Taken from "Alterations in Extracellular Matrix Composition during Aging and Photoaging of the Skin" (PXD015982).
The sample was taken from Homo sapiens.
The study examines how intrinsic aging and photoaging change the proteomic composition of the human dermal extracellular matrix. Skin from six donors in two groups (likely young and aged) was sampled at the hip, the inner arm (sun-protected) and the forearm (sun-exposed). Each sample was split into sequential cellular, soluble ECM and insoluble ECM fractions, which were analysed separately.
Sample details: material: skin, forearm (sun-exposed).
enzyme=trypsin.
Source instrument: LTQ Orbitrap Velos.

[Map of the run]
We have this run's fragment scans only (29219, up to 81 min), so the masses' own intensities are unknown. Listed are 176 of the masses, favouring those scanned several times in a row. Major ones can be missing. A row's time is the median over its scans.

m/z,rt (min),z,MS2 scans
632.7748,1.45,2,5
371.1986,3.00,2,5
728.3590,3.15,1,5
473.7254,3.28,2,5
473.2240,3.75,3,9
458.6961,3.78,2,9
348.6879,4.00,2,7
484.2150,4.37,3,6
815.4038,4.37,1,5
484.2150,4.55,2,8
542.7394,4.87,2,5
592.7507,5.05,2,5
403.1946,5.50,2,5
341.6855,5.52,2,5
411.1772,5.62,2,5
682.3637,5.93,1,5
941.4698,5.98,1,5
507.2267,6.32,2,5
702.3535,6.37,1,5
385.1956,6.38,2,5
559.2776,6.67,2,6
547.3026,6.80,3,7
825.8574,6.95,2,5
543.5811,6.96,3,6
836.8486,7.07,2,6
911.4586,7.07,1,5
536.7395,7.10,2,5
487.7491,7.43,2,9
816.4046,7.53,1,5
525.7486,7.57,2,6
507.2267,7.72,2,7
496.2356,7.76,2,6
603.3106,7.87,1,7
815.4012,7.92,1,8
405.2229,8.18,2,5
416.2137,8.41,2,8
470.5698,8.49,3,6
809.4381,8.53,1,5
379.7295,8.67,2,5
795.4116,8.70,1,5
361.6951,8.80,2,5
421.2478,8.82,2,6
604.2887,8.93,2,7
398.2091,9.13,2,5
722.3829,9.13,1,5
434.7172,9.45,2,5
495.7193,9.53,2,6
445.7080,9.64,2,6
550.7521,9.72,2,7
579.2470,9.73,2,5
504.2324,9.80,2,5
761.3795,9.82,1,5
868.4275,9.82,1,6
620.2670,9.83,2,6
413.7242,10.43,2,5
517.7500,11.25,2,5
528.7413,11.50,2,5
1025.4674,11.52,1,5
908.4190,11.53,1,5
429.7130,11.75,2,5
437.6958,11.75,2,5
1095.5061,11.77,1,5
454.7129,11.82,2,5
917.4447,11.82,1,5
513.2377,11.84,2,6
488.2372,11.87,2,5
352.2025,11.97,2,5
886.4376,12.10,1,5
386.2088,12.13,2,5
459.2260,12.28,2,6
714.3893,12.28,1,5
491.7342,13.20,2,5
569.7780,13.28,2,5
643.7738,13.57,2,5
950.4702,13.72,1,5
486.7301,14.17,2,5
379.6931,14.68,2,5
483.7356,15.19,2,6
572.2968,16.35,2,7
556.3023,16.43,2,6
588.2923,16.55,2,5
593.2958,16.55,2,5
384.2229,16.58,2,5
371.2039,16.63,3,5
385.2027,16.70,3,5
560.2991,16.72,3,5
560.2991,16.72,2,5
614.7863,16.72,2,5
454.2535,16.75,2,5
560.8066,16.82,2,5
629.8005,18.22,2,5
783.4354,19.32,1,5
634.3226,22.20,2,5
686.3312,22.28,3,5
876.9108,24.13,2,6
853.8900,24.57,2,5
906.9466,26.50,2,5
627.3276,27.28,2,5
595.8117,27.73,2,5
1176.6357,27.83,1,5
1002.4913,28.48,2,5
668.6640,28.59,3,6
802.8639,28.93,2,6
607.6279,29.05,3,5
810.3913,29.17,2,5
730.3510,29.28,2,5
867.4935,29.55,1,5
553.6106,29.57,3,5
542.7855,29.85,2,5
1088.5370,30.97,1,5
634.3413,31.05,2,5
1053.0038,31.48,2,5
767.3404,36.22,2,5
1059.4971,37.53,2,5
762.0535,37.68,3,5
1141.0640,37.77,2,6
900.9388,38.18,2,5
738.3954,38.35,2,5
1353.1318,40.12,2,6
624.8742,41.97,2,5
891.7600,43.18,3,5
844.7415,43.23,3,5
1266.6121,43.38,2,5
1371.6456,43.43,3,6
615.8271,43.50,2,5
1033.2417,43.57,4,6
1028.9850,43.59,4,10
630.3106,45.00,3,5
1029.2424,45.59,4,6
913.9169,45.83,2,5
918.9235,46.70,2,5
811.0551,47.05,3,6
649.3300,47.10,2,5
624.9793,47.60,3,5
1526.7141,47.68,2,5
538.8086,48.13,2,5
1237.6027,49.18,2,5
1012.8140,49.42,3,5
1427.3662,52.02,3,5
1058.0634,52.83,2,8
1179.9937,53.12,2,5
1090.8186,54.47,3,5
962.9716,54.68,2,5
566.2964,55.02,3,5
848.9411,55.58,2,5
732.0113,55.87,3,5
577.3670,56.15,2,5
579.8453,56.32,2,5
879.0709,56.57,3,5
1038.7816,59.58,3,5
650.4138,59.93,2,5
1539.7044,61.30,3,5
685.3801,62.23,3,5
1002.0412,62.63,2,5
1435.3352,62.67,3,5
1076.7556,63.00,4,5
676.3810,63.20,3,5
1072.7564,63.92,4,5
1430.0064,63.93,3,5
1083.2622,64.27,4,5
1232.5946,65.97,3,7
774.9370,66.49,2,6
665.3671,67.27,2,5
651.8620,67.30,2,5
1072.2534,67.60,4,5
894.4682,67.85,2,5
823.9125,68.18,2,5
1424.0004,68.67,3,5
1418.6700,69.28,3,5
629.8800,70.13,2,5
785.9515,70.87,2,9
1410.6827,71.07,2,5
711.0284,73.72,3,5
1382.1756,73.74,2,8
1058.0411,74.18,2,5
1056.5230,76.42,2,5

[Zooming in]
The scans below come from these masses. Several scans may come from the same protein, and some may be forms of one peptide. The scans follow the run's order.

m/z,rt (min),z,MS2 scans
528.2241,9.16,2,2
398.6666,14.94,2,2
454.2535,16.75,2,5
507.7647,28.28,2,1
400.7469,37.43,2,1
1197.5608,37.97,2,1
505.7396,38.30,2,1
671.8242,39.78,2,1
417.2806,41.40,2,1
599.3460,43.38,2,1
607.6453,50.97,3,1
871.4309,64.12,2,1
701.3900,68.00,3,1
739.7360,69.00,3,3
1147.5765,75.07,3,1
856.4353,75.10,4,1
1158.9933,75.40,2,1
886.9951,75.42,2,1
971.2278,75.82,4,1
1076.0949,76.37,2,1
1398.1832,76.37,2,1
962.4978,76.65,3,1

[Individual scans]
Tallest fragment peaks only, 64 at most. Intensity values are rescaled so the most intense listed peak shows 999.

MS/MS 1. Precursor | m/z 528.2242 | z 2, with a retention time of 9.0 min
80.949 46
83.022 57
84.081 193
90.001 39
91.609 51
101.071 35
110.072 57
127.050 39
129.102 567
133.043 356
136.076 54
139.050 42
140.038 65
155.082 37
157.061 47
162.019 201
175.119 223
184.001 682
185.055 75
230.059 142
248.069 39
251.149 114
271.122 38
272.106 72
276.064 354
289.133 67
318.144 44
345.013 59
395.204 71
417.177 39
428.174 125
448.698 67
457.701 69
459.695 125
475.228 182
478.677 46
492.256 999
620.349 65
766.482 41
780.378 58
Top hit: C[+57.0215]DC[+57.0215]KPGYR (prob. 99%)
Protein: Fibrillin-1 (FBN1, P35555)
Interpreted peaks:
84.08  imm(K-NH3)
133.04  a1
136.08  imm(Y)
155.08  internal PG
175.12  y1
248.07  a2
276.06  b2
289.13  internal C[+57.0215]K
318.14  internal PGY
395.20  y3
475.23  y4-NH3
492.26  y4
620.35  y5
780.38  y6

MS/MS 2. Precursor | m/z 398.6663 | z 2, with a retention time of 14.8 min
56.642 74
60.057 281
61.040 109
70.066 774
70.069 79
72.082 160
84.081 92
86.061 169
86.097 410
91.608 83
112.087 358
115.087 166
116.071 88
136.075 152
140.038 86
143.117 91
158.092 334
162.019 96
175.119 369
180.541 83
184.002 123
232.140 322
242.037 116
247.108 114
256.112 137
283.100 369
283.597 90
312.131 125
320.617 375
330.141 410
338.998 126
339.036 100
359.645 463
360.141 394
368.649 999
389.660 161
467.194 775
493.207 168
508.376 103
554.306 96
Top hit: unknown

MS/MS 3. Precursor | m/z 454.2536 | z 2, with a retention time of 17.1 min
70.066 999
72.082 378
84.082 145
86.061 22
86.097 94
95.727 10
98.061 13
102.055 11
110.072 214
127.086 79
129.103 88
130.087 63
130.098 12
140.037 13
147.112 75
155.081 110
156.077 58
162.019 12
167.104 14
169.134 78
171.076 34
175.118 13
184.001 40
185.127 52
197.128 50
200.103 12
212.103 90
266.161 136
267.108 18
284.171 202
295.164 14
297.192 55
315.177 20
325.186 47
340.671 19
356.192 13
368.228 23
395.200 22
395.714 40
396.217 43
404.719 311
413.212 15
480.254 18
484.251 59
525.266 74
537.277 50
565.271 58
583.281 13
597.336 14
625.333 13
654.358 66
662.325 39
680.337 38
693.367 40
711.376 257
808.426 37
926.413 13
Top hit: VPGGLAEHK (prob. 99%)
Protein: Decorin (DCN, P07585)
Interpreted peaks:
70.07  imm(P)
72.08  imm(V)
84.08  imm(K-NH3)
86.10  imm(L/I)
102.06  imm(E)
110.07  imm(H)
127.09  internal PG-CO
129.10  y1-H2O
130.09  y1-NH3
147.11  y1
155.08  internal PG
169.13  a2
185.13  internal LA
197.13  b2
212.10  internal PGG
266.16  y2-H2O
267.11  internal EH
284.17  y2
325.19  internal PGGL
356.19  y7++
395.20  y3-H2O
395.71  y8-H2O++
404.72  y8++
413.21  y3
484.25  y4
525.27  internal PGGLAE
597.34  y5
654.36  y6
693.37  y7-H2O
711.38  y7
808.43  y8

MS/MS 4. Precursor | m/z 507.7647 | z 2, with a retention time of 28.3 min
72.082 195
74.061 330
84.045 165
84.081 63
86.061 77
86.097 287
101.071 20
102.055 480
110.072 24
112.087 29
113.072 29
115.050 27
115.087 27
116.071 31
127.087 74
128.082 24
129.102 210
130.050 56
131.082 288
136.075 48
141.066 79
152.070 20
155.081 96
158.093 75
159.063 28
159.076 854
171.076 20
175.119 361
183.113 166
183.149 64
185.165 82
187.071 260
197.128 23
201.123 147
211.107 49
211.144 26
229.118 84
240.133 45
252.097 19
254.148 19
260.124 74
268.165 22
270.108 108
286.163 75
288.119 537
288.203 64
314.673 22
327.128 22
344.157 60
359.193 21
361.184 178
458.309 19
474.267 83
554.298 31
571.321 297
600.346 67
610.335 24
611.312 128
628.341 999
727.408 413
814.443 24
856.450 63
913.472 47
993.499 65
Top hit: TGEVGPLGER (prob. 99%)
Protein: Collagen alpha-3(V) chain (COL5A3, P25940)
Interpreted peaks:
72.08  imm(V)
74.06  a1
84.05  imm(E-H2O)
86.10  imm(L/I)
102.06  imm(E)
112.09  imm(R-NH3)
127.09  internal GP-CO
131.08  a2
141.07  b2-H2O
155.08  internal GP
158.09  y1-NH3
159.08  b2
175.12  y1
183.15  internal PL-CO
187.07  internal GE
201.12  internal EV-CO
211.11  internal EV-H2O
211.14  internal PL
229.12  internal EV
254.15  internal VGP
260.12  a3
268.17  internal GPL
270.11  b3-H2O
286.16  y5++
288.12  b3
314.67  y6++
344.16  y3-NH3
361.18  y3
474.27  y4
554.30  y5-NH3
571.32  y5
610.34  y6-H2O
611.31  y6-NH3
628.34  y6
727.41  y7
856.45  y8
913.47  y9

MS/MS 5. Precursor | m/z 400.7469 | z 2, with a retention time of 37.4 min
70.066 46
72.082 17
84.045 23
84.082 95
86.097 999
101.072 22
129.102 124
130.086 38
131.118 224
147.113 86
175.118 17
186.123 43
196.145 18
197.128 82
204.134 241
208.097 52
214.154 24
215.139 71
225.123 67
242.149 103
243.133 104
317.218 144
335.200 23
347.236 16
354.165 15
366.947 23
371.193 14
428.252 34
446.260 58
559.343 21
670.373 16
Top hit: LQIELGK (prob. 45%); or LQIEIGK (prob. 45%)
Protein: Lamin-B2 (LMNB2, Q03252) (or a close relative)
Interpreted peaks (first sequence):
84.05  imm(E-H2O)
84.08  imm(K-NH3)
86.10  imm(L/I)
101.07  imm(Q)
129.10  y1-H2O
130.09  y1-NH3
147.11  y1
186.12  y2-H2O
204.13  y2
214.15  a2
215.14  internal IE-CO
225.12  b2-NH3
242.15  b2
243.13  internal IE
317.22  y3
335.20  y6-H2O++
371.19  internal QIE
428.25  y4-H2O
446.26  y4
559.34  y5
670.37  y6-NH3

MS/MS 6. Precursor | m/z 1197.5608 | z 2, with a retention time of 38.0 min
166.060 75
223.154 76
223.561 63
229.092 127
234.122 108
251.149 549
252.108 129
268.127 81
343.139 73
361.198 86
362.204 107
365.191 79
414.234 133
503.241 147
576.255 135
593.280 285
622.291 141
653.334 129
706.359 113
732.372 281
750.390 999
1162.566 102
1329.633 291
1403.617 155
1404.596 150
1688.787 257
Top hit: LHNNNISVVGSSDFC[+57.0215]PPGHNTK (prob. 90%)
Protein: Decorin (DCN, P07585)
Interpreted peaks:
223.15  a2
229.09  internal NN
251.15  b2
252.11  internal HN
362.20  y3
365.19  b3
414.23  internal NISV
576.26  b5-NH3
593.28  b5
653.33  y6
706.36  b6
732.37  y7-H2O
750.39  y7
1403.62  y13
1688.79  y16

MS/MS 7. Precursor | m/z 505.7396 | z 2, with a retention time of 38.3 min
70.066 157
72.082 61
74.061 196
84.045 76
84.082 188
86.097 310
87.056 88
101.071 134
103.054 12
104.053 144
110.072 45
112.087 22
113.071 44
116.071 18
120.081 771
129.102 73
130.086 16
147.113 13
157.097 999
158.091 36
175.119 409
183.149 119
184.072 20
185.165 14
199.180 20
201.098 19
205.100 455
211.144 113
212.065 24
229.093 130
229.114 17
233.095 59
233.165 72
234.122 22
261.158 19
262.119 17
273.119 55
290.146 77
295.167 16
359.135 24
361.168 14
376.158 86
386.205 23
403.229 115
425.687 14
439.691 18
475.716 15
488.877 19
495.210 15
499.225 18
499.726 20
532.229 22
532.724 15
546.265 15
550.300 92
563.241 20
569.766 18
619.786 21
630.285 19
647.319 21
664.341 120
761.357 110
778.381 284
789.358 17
Top hit: TMNNFLDR (prob. 99%)
Protein: Desmoglein-1 (DSG1, Q02413)
Interpreted peaks:
74.06  a1
86.10  imm(L/I)
87.06  imm(N)
104.05  imm(M)
112.09  imm(R-NH3)
120.08  imm(F)
158.09  y1-NH3
175.12  y1
201.10  internal NN-CO
205.10  a2
229.09  internal NN
233.10  b2
233.17  internal FL-CO
234.12  internal NF-CO
261.16  internal FL
262.12  internal NF
273.12  y2-NH3
290.15  y2
376.16  internal NNF
386.21  y3-NH3
403.23  y3
550.30  y4
647.32  y5-NH3
664.34  y5
761.36  y6-NH3
778.38  y6

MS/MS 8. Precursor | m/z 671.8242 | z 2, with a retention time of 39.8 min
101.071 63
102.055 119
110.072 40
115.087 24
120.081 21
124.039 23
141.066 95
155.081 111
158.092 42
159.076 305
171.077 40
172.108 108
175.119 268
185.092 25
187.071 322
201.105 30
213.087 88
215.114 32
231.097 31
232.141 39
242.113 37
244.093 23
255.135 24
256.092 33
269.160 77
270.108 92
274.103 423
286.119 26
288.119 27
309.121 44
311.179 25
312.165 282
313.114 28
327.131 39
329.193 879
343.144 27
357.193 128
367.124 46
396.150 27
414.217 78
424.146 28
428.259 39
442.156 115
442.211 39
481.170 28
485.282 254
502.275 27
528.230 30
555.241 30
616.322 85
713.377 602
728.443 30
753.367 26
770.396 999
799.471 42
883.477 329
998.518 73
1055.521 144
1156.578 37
Top hit: GETGDLGPMGVPGR (prob. 99%)
Protein: Collagen alpha-3(VI) chain (COL6A3, P12111)
Interpreted peaks:
102.06  imm(E)
155.08  internal GP
158.09  y1-NH3
159.08  a2
175.12  y1
187.07  b2
213.09  internal ET-H2O
215.11  y2-NH3
231.10  internal ET
232.14  y2
256.09  internal TGD-H2O
270.11  b3-H2O
274.10  internal TGD
288.12  b3
312.17  y3-NH3
327.13  b4-H2O
329.19  y3
343.14  internal GPMG
357.19  y7++
428.26  y4
442.16  b5-H2O
485.28  y5
555.24  b6-H2O
616.32  y6
713.38  y7
753.37  y8-NH3
770.40  y8
883.48  y9
1055.52  y11
1156.58  y12

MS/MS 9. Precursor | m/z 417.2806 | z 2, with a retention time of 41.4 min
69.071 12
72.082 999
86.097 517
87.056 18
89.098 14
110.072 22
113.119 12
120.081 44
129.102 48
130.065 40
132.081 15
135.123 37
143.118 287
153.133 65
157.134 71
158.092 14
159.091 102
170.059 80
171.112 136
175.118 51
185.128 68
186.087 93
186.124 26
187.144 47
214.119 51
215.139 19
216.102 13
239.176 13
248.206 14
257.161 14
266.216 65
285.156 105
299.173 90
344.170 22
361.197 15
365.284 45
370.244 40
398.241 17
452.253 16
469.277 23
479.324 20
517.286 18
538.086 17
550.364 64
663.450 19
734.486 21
Top hit: VAGAIGIVK[+6.0201] (prob. 40%)
Protein: 5'-3' DNA helicase ZGRF1 (ZGRF1, Q86YA3), if the peptide is right
Interpreted peaks:
72.08  imm(V)
86.10  imm(L/I)
135.12  y1-H2O
143.12  a2
153.13  y1
157.13  internal AI-CO
171.11  b2
185.13  internal AI
299.17  b4
365.28  y3
469.28  b6
663.45  y7
734.49  y8

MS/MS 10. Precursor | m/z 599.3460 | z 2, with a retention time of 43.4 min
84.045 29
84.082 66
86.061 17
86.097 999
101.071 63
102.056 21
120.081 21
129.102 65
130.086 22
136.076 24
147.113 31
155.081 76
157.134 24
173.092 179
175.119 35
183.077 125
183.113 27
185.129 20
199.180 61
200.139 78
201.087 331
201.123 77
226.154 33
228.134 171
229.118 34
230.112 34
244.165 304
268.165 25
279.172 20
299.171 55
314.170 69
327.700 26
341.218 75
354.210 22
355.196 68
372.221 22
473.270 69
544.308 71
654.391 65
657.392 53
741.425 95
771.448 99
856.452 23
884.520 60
Top hit: EAIINLATQPK (prob. 99%)
Protein: Integrin beta-4 (ITGB4, P16144)
Interpreted peaks:
84.05  imm(E-H2O)
84.08  imm(K-NH3)
86.10  imm(L/I)
101.07  imm(Q)
102.06  a1
129.10  y1-H2O
130.09  y1-NH3
147.11  y1
157.13  internal AI-CO
173.09  a2
183.08  b2-H2O
185.13  internal AI
200.14  internal IN-CO
201.09  b2
226.15  y2-H2O
228.13  internal IN
230.11  internal TQ
244.17  y2
299.17  internal NLA
314.17  b3
341.22  internal IIN
355.20  y3-NH3
372.22  y3
473.27  y4
544.31  y5
657.39  y6
884.52  y8

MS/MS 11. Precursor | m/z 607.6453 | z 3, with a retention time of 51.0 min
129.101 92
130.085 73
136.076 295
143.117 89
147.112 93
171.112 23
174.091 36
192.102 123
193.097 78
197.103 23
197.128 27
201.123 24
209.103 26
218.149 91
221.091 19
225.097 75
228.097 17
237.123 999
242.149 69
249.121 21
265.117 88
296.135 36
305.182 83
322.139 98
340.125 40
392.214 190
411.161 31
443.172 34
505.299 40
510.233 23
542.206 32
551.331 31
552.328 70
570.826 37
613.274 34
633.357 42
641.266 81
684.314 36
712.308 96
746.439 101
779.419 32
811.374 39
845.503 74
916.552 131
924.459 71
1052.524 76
Top hit: TYGLMDSHAVLQISSAK (prob. 99%)
Protein: Basement membrane-specific heparan sulfate proteoglycan core protein (HSPG2, P98160)
Interpreted peaks:
129.10  y1-H2O
130.09  y1-NH3
136.08  imm(Y)
143.12  internal GL-CO
147.11  y1
171.11  internal GL
193.10  internal YG-CO
197.10  internal SH-CO
201.12  y2-NH3
209.10  internal HA
218.15  y2
221.09  internal YG
225.10  internal SH
237.12  a2
242.15  internal LQ
265.12  b2
296.14  internal SHA
305.18  y3
322.14  b3
340.13  internal DSH
392.21  y4
411.16  internal DSHA
505.30  y5
570.83  y11++
633.36  y6
746.44  y7
845.50  y8
916.55  y9

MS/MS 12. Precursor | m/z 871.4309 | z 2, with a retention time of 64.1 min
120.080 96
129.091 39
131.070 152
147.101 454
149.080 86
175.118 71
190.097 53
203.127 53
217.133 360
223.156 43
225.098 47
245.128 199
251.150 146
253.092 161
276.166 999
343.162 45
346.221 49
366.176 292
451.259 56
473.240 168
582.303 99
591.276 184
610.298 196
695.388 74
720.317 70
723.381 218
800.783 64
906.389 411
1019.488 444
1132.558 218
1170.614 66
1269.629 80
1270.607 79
Top hit: PFLDHLIWEAEDTR (prob. 99%)
Protein: Laminin subunit beta-2 (LAMB2, P55268)
Interpreted peaks:
120.08  imm(F)
175.12  y1
217.13  a2
223.16  internal HL-CO
225.10  internal DH-CO
245.13  b2
251.15  internal HL
253.09  internal DH
276.17  y2
366.18  internal LDH
473.24  b4
582.30  a5
591.28  y5
610.30  b5
695.39  a6
720.32  y6
723.38  b6
906.39  y7
1019.49  y8
1132.56  y9
1269.63  y10

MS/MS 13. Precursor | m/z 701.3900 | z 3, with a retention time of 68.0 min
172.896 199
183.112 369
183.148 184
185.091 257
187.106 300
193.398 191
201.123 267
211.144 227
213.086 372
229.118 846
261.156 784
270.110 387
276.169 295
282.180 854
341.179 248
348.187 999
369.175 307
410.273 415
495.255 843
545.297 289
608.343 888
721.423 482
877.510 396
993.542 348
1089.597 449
Top hit: LDVEFKPLAPDGVLLFSGGK (prob. 90%)
Protein: Basement membrane-specific heparan sulfate proteoglycan core protein (HSPG2, P98160)
Interpreted peaks:
183.15  internal PL-CO
185.09  internal PD-CO
187.11  y2-NH3
201.12  a2
211.14  internal PL
213.09  internal PD
229.12  b2
261.16  y3
270.11  internal PDG
276.17  internal FK
282.18  internal PLA
348.19  y4
369.18  internal PDGV
410.27  internal KPLA
495.26  y5
545.30  y11++
608.34  y6
721.42  y7
877.51  y9
1089.60  y11

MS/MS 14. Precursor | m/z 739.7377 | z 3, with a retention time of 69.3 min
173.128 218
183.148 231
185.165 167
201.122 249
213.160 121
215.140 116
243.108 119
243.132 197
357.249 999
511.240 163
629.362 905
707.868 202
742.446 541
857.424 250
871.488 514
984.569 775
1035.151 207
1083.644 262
Top hit: VTFNGLNQM[+15.9949]IVIELGTNPLK (prob. 90%)
Protein: Decorin (DCN, P07585)
Interpreted peaks:
173.13  a2
185.17  internal IV-CO
201.12  b2
213.16  internal IV
215.14  internal IE-CO
243.11  internal NQ
243.13  internal IE
357.25  y3
629.36  y6
742.45  y7
857.42  b8-NH3
871.49  y8
984.57  y9
1083.64  y10

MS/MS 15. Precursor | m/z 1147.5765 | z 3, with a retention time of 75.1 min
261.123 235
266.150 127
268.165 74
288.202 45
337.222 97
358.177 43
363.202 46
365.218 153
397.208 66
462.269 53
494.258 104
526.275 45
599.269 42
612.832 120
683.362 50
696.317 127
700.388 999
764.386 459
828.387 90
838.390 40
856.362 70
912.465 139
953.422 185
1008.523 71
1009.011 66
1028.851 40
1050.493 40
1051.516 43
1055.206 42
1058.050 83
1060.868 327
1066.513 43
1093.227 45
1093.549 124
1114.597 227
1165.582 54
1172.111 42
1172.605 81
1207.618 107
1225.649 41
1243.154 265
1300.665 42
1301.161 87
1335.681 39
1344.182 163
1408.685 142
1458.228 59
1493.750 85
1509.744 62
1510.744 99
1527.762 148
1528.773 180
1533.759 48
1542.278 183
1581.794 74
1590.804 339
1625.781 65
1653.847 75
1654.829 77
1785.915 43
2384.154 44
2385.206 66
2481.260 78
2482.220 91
Top hit: YPPPAVESDAADIVFLIDSSEGVRPDGFAHIR (prob. 99%)
Protein: Collagen alpha-3(VI) chain (COL6A3, P12111)
Interpreted peaks:
261.12  b2
266.15  internal PPA
268.17  internal PAV
288.20  y2
358.18  b3
363.20  internal PPPA
365.22  internal PPAV
397.21  internal PAVE
462.27  internal PPPAV
494.26  internal PPAVE
526.28  b5
599.27  internal PAVESD
612.83  y11++
683.36  y6-NH3
700.39  y6
764.39  y14++
912.47  y8
1008.52  y18++
1058.05  y19++
1060.87  y30+++
1093.23  y31+++
1114.60  y20++
1172.11  y21++
1172.61  y21++ isotope
1207.62  y22++
1243.15  y23++
1300.67  y24++
1301.16  y24++ isotope
1335.68  y12-H2O
1344.18  y25++
1408.69  y26++
1458.23  y27++
1493.75  y28++
1509.74  y14-H2O
1510.74  y14-NH3
1527.76  y14
1528.77  y14 isotope
1533.76  y29-NH3++
1542.28  y29++
1581.79  y30-H2O++
1590.80  y30++
1625.78  y15-NH3

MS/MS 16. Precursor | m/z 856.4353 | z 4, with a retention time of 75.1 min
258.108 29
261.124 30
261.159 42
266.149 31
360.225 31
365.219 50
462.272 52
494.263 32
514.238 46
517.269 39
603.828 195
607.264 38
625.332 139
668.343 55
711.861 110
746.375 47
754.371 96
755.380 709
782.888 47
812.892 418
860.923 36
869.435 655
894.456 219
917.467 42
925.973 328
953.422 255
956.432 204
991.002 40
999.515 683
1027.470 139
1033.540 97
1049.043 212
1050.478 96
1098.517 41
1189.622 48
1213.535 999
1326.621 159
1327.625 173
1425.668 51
Relative to scan 15, this peptide measures about 18.00 Da lighter. Recurring here: that scan's b2. Shifted by that mass, divided by the ion's charge: scan 15's y8 to 894.46, y11++ to 603.83, y14++ to 755.38, y18++ to 999.52, y19++ to 1049.04.
Top hit: YPPPAVESDAADIVFLIDSSEGVRPD[-18.0106]GFAHIR (prob. 60%); or PYPPAVESDAADIVFLIDSSEGVRPD[-18.0106]GFAHIR (prob. 20%)
Protein: Collagen alpha-3(VI) chain (COL6A3, P12111), if the peptide is right
Interpreted peaks (first sequence):
258.11  internal DAA
261.12  b2
261.16  internal FL
266.15  internal PPA
360.23  internal IVF
365.22  internal PPAV
462.27  internal PPPAV
494.26  internal PPAVE
517.27  y9-NH3++
603.83  y11++
607.26  internal PD[-18.0106]GFAH
625.33  b6
668.34  y12++
711.86  y13++
746.38  y14-H2O++
754.37  b7
755.38  y14++
812.89  y15++
860.92  y16-NH3++
869.44  y16++
894.46  y8
917.47  y17-NH3++
925.97  y17++
956.43  b9
991.00  y18-NH3++
999.52  y18++
1027.47  b10
1033.54  y9-NH3
1049.04  y19++
1098.52  b11
1189.62  y11-NH3
1213.54  b12
1326.62  b13
1327.63  b13 isotope
1425.67  b14

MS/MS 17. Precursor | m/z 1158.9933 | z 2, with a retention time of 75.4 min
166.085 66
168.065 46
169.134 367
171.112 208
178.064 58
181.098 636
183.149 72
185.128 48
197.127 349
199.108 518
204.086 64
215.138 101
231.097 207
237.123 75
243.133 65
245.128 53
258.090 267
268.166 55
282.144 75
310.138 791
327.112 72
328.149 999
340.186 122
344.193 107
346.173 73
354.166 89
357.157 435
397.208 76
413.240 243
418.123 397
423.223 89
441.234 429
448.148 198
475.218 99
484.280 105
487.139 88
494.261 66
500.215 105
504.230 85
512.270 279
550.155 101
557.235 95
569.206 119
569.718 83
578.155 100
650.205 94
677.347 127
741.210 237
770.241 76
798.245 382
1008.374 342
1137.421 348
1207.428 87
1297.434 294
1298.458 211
Top hit: C[+57.0215]PC[+57.0215]C[+57.0215]YGPLEC[+57.0215]PVFPTELAF (prob. 99%)
Protein: Collagen alpha-3(VI) chain (COL6A3, P12111)
Interpreted peaks:
166.09  y1
237.12  y2
258.09  b2
268.17  internal GPL
310.14  internal PTE-H2O
328.15  internal PTE
340.19  internal PLE
357.16  internal C[+57.0215]PV
397.21  internal GPLE
418.12  b3
441.23  internal PTEL
475.22  internal FPTE
500.22  internal PLEC[+57.0215]
504.23  internal C[+57.0215]PVF
512.27  internal PTELA
550.16  a4
578.16  b4
677.35  y6
741.21  b5
770.24  a6
798.25  b6
1008.37  b8
1137.42  b9
1297.43  b10

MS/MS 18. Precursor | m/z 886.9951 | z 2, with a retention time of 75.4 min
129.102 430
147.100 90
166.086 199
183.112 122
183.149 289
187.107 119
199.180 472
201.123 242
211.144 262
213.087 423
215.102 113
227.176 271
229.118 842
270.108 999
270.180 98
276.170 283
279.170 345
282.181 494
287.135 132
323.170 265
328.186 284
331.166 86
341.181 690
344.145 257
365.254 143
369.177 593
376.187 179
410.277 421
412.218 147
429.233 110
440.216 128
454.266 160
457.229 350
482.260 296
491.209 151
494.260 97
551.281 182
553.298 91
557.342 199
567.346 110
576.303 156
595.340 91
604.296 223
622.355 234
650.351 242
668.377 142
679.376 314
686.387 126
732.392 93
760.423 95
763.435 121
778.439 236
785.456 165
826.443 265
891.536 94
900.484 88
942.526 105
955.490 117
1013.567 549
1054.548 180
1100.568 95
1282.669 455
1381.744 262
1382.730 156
Against scan 13, the neutral mass is about 329.17 Da lighter. Recurring here: scan 13's b2. Shifted by that mass: scan 13's y5 to 166.09 (y1 here), y6 to 279.17 (y2 here), y11 to 760.42 (y7 here).
Top hit: LDVEFKPLAPDGVLLF (prob. 99%)
Protein: Basement membrane-specific heparan sulfate proteoglycan core protein (HSPG2, P98160)
Interpreted peaks:
166.09  y1
201.12  a2
229.12  b2
270.11  internal PDG
270.18  internal GVL
279.17  y2
282.18  internal PLA
328.19  b3
344.15  internal DVE
369.18  internal PDGV
376.19  internal VEF
410.28  internal KPLA
429.23  a4
457.23  b4
482.26  internal PDGVL
491.21  internal DVEF
494.26  internal PLAPD
551.28  internal PLAPDG
576.30  a5
595.34  internal PDGVLL
604.30  b5
732.39  b6
760.42  y7
942.53  b8
1013.57  b9
1282.67  b12
1381.74  b13

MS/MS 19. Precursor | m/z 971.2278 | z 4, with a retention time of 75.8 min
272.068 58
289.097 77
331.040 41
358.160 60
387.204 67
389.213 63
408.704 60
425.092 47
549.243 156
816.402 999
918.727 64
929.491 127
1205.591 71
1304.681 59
Top hit: ILC[+57.0215]PGGEGFRPNPITVILEDIDEC[+57.0215]QELPGLC[+57.0215]QGGK (prob. 60%)
Protein: Fibrillin-1 (FBN1, P35555), if the peptide is right
Interpreted peaks:
289.10  internal C[+57.0215]Q
358.16  internal LED
387.20  b3
389.21  y4
408.70  y8++
549.24  y5
816.40  y8
929.49  y9

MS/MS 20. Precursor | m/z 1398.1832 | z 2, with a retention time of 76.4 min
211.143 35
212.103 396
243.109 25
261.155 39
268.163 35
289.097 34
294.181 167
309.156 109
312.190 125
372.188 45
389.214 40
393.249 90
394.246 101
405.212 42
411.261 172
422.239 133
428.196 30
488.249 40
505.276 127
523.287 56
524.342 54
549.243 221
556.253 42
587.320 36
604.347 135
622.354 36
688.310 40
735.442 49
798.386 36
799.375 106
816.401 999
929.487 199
Top hit: PNPITVILEDIDEC[+57.0215]QELPGLC[+57.0215]QGGK (prob. 90%)
Protein: Fibrillin-1 (FBN1, P35555)
Interpreted peaks:
211.14  internal PI
212.10  b2
243.11  internal QGG
261.16  y3
268.16  internal LPG
289.10  internal C[+57.0215]Q
294.18  internal PIT-H2O
309.16  b3
312.19  internal PIT
372.19  y4-NH3
389.21  y4
394.25  a4
405.21  b4-NH3
411.26  internal PITV
422.24  b4
428.20  internal PGLC[+57.0215]
505.28  b5-H2O
523.29  b5
524.34  internal PITVI
549.24  y5
556.25  internal PGLC[+57.0215]Q
604.35  b6-H2O
622.35  b6
735.44  b7
799.38  y8-NH3
816.40  y8
929.49  y9

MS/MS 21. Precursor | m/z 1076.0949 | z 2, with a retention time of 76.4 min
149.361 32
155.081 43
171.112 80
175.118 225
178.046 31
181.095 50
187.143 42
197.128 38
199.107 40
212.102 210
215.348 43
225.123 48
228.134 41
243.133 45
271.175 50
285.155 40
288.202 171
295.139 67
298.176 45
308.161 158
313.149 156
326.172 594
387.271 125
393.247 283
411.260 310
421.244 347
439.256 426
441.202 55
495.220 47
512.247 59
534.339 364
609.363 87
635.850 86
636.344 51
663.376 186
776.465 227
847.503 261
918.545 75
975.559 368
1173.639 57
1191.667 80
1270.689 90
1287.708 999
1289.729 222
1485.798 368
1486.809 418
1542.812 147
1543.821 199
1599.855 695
Top hit: [-17.0265]-QLTLLGGPTPNTGAALEFVLR (prob. 99%)
Protein: Collagen alpha-3(VI) chain (COL6A3, P12111)
Interpreted peaks:
155.08  internal GP
171.11  internal LG
175.12  y1
181.10  internal PT-H2O
197.13  a2
199.11  internal PT
212.10  internal PN
225.12  b2
228.13  internal LGG
243.13  internal LE
271.18  y2-NH3
288.20  y2
295.14  internal TPN-H2O
298.18  a3
308.16  b3-H2O
313.15  internal TPN
326.17  b3
387.27  y3
411.26  a4
421.24  b4-H2O
439.26  b4
512.25  internal PNTGAA
534.34  y4
609.36  b6
635.85  y12-NH3++
663.38  y5
776.47  y6
847.50  y7
918.55  y8
975.56  y9
1173.64  y11-NH3
1270.69  y12-NH3
1287.71  y12
1485.80  y14
1486.81  y14 isotope
1542.81  y15
1543.82  y15 isotope
1599.86  y16

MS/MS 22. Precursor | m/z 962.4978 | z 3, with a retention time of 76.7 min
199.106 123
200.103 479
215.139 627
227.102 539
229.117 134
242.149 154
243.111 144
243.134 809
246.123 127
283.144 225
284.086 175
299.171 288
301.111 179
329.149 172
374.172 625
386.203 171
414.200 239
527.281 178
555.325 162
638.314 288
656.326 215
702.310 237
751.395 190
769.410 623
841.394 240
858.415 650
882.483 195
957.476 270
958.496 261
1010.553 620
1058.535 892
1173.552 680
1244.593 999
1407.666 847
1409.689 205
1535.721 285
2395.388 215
Top hit: LEIGQDLIQVAVAQYADTVRPEFYF (prob. 99%)
Protein: Collagen alpha-3(VI) chain (COL6A3, P12111)
Interpreted peaks:
199.11  internal PE-CO
200.10  internal AQ
215.14  a2
227.10  internal PE
229.12  internal DL
242.15  internal IQ
243.13  b2
299.17  internal IGQ
329.15  y2
374.17  internal PEF
414.20  internal IGQD
638.31  b6-H2O
656.33  b6
702.31  y5
751.40  b7-H2O
769.41  b7
841.39  y6-NH3
858.42  y6
882.48  b8
957.48  y7
1010.55  b9
1058.54  y8
1173.55  y9
1244.59  y10
1407.67  y11
1535.72  y12

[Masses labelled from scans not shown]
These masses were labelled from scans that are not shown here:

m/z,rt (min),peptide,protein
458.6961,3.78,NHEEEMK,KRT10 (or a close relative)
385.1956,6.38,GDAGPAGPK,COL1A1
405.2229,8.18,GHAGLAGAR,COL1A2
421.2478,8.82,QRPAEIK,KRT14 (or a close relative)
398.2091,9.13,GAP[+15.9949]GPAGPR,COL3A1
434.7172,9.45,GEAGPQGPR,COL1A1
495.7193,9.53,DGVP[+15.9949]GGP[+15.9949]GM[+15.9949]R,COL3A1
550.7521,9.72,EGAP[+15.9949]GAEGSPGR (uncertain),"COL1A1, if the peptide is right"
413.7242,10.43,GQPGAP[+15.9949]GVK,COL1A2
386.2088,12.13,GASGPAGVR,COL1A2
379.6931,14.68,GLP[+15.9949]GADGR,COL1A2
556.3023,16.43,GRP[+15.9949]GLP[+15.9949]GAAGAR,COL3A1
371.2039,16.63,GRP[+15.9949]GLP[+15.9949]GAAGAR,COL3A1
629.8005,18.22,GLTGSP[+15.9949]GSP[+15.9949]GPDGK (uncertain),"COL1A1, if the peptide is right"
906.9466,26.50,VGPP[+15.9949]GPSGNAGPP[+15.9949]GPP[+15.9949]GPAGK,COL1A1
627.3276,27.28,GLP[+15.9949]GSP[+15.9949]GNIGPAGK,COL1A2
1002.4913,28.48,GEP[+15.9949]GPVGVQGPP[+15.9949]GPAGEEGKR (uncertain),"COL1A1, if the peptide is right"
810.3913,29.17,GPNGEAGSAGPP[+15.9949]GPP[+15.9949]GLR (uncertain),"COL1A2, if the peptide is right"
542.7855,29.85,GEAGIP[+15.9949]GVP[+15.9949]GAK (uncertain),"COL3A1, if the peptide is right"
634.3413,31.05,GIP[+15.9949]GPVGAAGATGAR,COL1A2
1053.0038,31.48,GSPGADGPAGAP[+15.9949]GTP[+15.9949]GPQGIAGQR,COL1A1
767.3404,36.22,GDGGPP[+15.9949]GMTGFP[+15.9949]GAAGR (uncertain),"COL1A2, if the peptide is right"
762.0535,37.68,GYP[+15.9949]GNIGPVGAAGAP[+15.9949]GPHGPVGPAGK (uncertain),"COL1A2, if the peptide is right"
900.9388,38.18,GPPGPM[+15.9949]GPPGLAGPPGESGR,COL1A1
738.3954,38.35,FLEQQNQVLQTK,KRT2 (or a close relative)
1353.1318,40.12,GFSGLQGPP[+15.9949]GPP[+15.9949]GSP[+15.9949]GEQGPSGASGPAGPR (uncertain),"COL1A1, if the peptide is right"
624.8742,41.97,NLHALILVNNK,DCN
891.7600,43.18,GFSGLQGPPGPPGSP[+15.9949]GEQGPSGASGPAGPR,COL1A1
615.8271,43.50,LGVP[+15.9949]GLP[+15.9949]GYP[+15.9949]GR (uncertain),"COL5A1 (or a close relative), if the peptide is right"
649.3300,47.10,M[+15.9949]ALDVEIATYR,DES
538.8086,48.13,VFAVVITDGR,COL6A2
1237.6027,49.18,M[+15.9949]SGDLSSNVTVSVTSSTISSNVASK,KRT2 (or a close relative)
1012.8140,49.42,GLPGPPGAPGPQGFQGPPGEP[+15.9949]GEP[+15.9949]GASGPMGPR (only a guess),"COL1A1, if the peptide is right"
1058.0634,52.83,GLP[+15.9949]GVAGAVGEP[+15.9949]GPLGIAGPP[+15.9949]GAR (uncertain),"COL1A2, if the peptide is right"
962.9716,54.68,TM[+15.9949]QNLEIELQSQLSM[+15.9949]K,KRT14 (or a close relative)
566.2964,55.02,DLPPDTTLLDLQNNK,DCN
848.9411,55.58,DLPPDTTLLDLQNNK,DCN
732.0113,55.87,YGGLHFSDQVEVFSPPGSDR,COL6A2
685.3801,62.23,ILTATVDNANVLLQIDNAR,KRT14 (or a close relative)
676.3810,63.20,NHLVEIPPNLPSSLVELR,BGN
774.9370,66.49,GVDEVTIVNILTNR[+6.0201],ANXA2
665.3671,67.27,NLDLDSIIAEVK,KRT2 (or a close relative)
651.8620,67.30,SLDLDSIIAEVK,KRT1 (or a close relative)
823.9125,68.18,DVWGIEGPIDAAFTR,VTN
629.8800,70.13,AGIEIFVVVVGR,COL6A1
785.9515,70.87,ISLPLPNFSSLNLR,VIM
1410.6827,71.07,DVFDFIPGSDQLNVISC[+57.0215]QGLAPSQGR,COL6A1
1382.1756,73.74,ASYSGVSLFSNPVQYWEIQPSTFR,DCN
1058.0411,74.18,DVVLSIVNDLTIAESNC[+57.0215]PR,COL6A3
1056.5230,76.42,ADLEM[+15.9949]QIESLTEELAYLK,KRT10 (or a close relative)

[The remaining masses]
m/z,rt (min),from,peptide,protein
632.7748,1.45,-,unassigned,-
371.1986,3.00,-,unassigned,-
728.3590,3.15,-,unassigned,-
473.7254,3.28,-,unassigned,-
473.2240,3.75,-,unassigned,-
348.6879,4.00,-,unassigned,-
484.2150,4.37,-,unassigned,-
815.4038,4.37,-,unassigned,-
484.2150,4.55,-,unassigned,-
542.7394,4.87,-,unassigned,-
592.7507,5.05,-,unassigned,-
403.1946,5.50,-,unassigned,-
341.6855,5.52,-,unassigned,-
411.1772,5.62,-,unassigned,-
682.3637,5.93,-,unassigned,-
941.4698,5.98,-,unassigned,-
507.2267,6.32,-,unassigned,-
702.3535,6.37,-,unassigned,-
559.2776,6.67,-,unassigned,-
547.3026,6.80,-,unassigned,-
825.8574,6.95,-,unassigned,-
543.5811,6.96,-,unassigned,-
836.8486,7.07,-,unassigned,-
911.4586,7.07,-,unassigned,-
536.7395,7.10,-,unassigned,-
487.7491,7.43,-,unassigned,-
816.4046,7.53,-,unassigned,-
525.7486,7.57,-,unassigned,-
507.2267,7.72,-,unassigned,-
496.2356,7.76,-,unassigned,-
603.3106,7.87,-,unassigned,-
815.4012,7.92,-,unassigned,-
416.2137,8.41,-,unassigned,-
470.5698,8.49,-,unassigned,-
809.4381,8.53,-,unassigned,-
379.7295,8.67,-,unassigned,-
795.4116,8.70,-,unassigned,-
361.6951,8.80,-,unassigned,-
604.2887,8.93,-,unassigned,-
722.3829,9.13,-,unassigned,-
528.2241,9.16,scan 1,C[+57.0215]DC[+57.0215]KPGYR,FBN1
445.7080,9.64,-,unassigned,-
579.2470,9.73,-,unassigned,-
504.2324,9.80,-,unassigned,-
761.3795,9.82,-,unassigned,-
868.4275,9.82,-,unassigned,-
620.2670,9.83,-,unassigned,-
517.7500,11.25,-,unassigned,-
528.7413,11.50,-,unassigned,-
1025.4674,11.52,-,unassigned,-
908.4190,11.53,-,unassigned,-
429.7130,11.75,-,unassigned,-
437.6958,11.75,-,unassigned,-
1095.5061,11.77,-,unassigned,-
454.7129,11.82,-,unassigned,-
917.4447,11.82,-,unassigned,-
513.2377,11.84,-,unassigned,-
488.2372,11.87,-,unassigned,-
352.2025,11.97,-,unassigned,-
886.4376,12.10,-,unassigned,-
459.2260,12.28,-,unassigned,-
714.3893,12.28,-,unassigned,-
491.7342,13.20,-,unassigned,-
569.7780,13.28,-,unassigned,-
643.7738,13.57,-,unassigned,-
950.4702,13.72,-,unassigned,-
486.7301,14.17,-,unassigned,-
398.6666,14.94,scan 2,unassigned,-
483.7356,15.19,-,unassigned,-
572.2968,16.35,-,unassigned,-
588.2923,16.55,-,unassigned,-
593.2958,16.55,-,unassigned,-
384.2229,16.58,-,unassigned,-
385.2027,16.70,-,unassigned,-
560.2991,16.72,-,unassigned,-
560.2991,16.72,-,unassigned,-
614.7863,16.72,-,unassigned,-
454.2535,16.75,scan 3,VPGGLAEHK,DCN
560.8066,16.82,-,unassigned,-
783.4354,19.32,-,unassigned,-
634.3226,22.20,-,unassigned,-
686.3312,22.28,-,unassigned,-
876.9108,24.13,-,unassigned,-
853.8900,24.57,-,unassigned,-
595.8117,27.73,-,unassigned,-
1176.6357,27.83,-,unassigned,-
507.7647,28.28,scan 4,TGEVGPLGER,COL5A3
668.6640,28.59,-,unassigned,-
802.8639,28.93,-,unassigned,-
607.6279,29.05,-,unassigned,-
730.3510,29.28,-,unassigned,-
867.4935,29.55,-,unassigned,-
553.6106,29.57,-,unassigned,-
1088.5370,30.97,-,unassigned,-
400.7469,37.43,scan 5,LQIELGK (I or L uncertain),LMNB2 (or a close relative)
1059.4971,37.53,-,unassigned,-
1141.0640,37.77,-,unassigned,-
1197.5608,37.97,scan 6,LHNNNISVVGSSDFC[+57.0215]PPGHNTK,DCN
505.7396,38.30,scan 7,TMNNFLDR,DSG1
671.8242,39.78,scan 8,GETGDLGPMGVPGR,COL6A3
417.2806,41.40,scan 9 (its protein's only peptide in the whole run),VAGAIGIVK[+6.0201] (only a guess),"ZGRF1, if the peptide is right (rests on one peptide)"
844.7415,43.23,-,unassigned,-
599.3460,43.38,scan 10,EAIINLATQPK,ITGB4
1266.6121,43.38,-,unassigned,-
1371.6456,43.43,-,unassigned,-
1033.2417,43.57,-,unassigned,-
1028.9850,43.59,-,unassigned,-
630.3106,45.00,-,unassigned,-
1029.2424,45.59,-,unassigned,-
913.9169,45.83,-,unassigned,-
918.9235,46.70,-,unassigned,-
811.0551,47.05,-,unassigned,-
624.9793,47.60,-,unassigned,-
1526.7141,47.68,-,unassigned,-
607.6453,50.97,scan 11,TYGLMDSHAVLQISSAK,HSPG2
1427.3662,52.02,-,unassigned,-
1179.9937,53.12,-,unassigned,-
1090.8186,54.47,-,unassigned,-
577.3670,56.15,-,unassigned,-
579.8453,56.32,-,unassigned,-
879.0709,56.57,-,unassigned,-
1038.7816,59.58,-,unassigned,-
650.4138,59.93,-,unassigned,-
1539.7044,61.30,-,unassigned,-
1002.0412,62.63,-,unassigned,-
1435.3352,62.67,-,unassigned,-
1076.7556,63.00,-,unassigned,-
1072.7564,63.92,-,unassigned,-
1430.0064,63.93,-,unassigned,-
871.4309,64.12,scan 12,PFLDHLIWEAEDTR,LAMB2
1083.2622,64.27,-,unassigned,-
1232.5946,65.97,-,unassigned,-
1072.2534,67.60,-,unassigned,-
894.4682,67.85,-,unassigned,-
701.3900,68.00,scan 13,LDVEFKPLAPDGVLLFSGGK,HSPG2
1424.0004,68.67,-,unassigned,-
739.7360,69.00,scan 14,VTFNGLNQM[+15.9949]IVIELGTNPLK,DCN
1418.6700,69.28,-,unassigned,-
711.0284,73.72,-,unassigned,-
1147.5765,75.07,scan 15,YPPPAVESDAADIVFLIDSSEGVRPDGFAHIR,COL6A3
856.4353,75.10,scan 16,YPPPAVESDAADIVFLIDSSEGVRPD[-18.0106]GFAHIR (uncertain),"COL6A3, if the peptide is right"
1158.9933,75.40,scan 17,C[+57.0215]PC[+57.0215]C[+57.0215]YGPLEC[+57.0215]PVFPTELAF,COL6A3
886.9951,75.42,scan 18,LDVEFKPLAPDGVLLF,HSPG2
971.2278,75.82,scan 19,ILC[+57.0215]PGGEGFRPNPITVILEDIDEC[+57.0215]QELPGLC[+57.0215]QGGK (uncertain),"FBN1, if the peptide is right"
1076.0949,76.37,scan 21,[-17.0265]-QLTLLGGPTPNTGAALEFVLR,COL6A3
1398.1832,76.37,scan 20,PNPITVILEDIDEC[+57.0215]QELPGLC[+57.0215]QGGK,FBN1
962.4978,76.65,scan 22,LEIGQDLIQVAVAQYADTVRPEFYF,COL6A3

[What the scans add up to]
- Scans 1 and 20: 2 peptides of Fibrillin-1 (FBN1, P35555). These scans cover residues 1597-1621 and 1833-1840 of its 2871 residues. Scan 19 may belong here too.
- Scans 3, 6 and 14: 3 peptides of Decorin (DCN, P07585). These scans cover residues 168-187, 284-292 and 299-320 of its 359 residues.
- Scans 8, 15, 17, 21 and 22: 5 peptides of Collagen alpha-3(VI) chain (COL6A3, P12111). These scans cover residues 475-499, 1097-1117, 1425-1456, 2171-2184 and 2387-2405 of its 3177 residues. Scan 16 may belong here too.
- Scans 11, 13 and 18: 3 peptides of Basement membrane-specific heparan sulfate proteoglycan core protein (HSPG2, P98160). These scans cover residues 3160-3176 and 3953-3972 of its 4391 residues.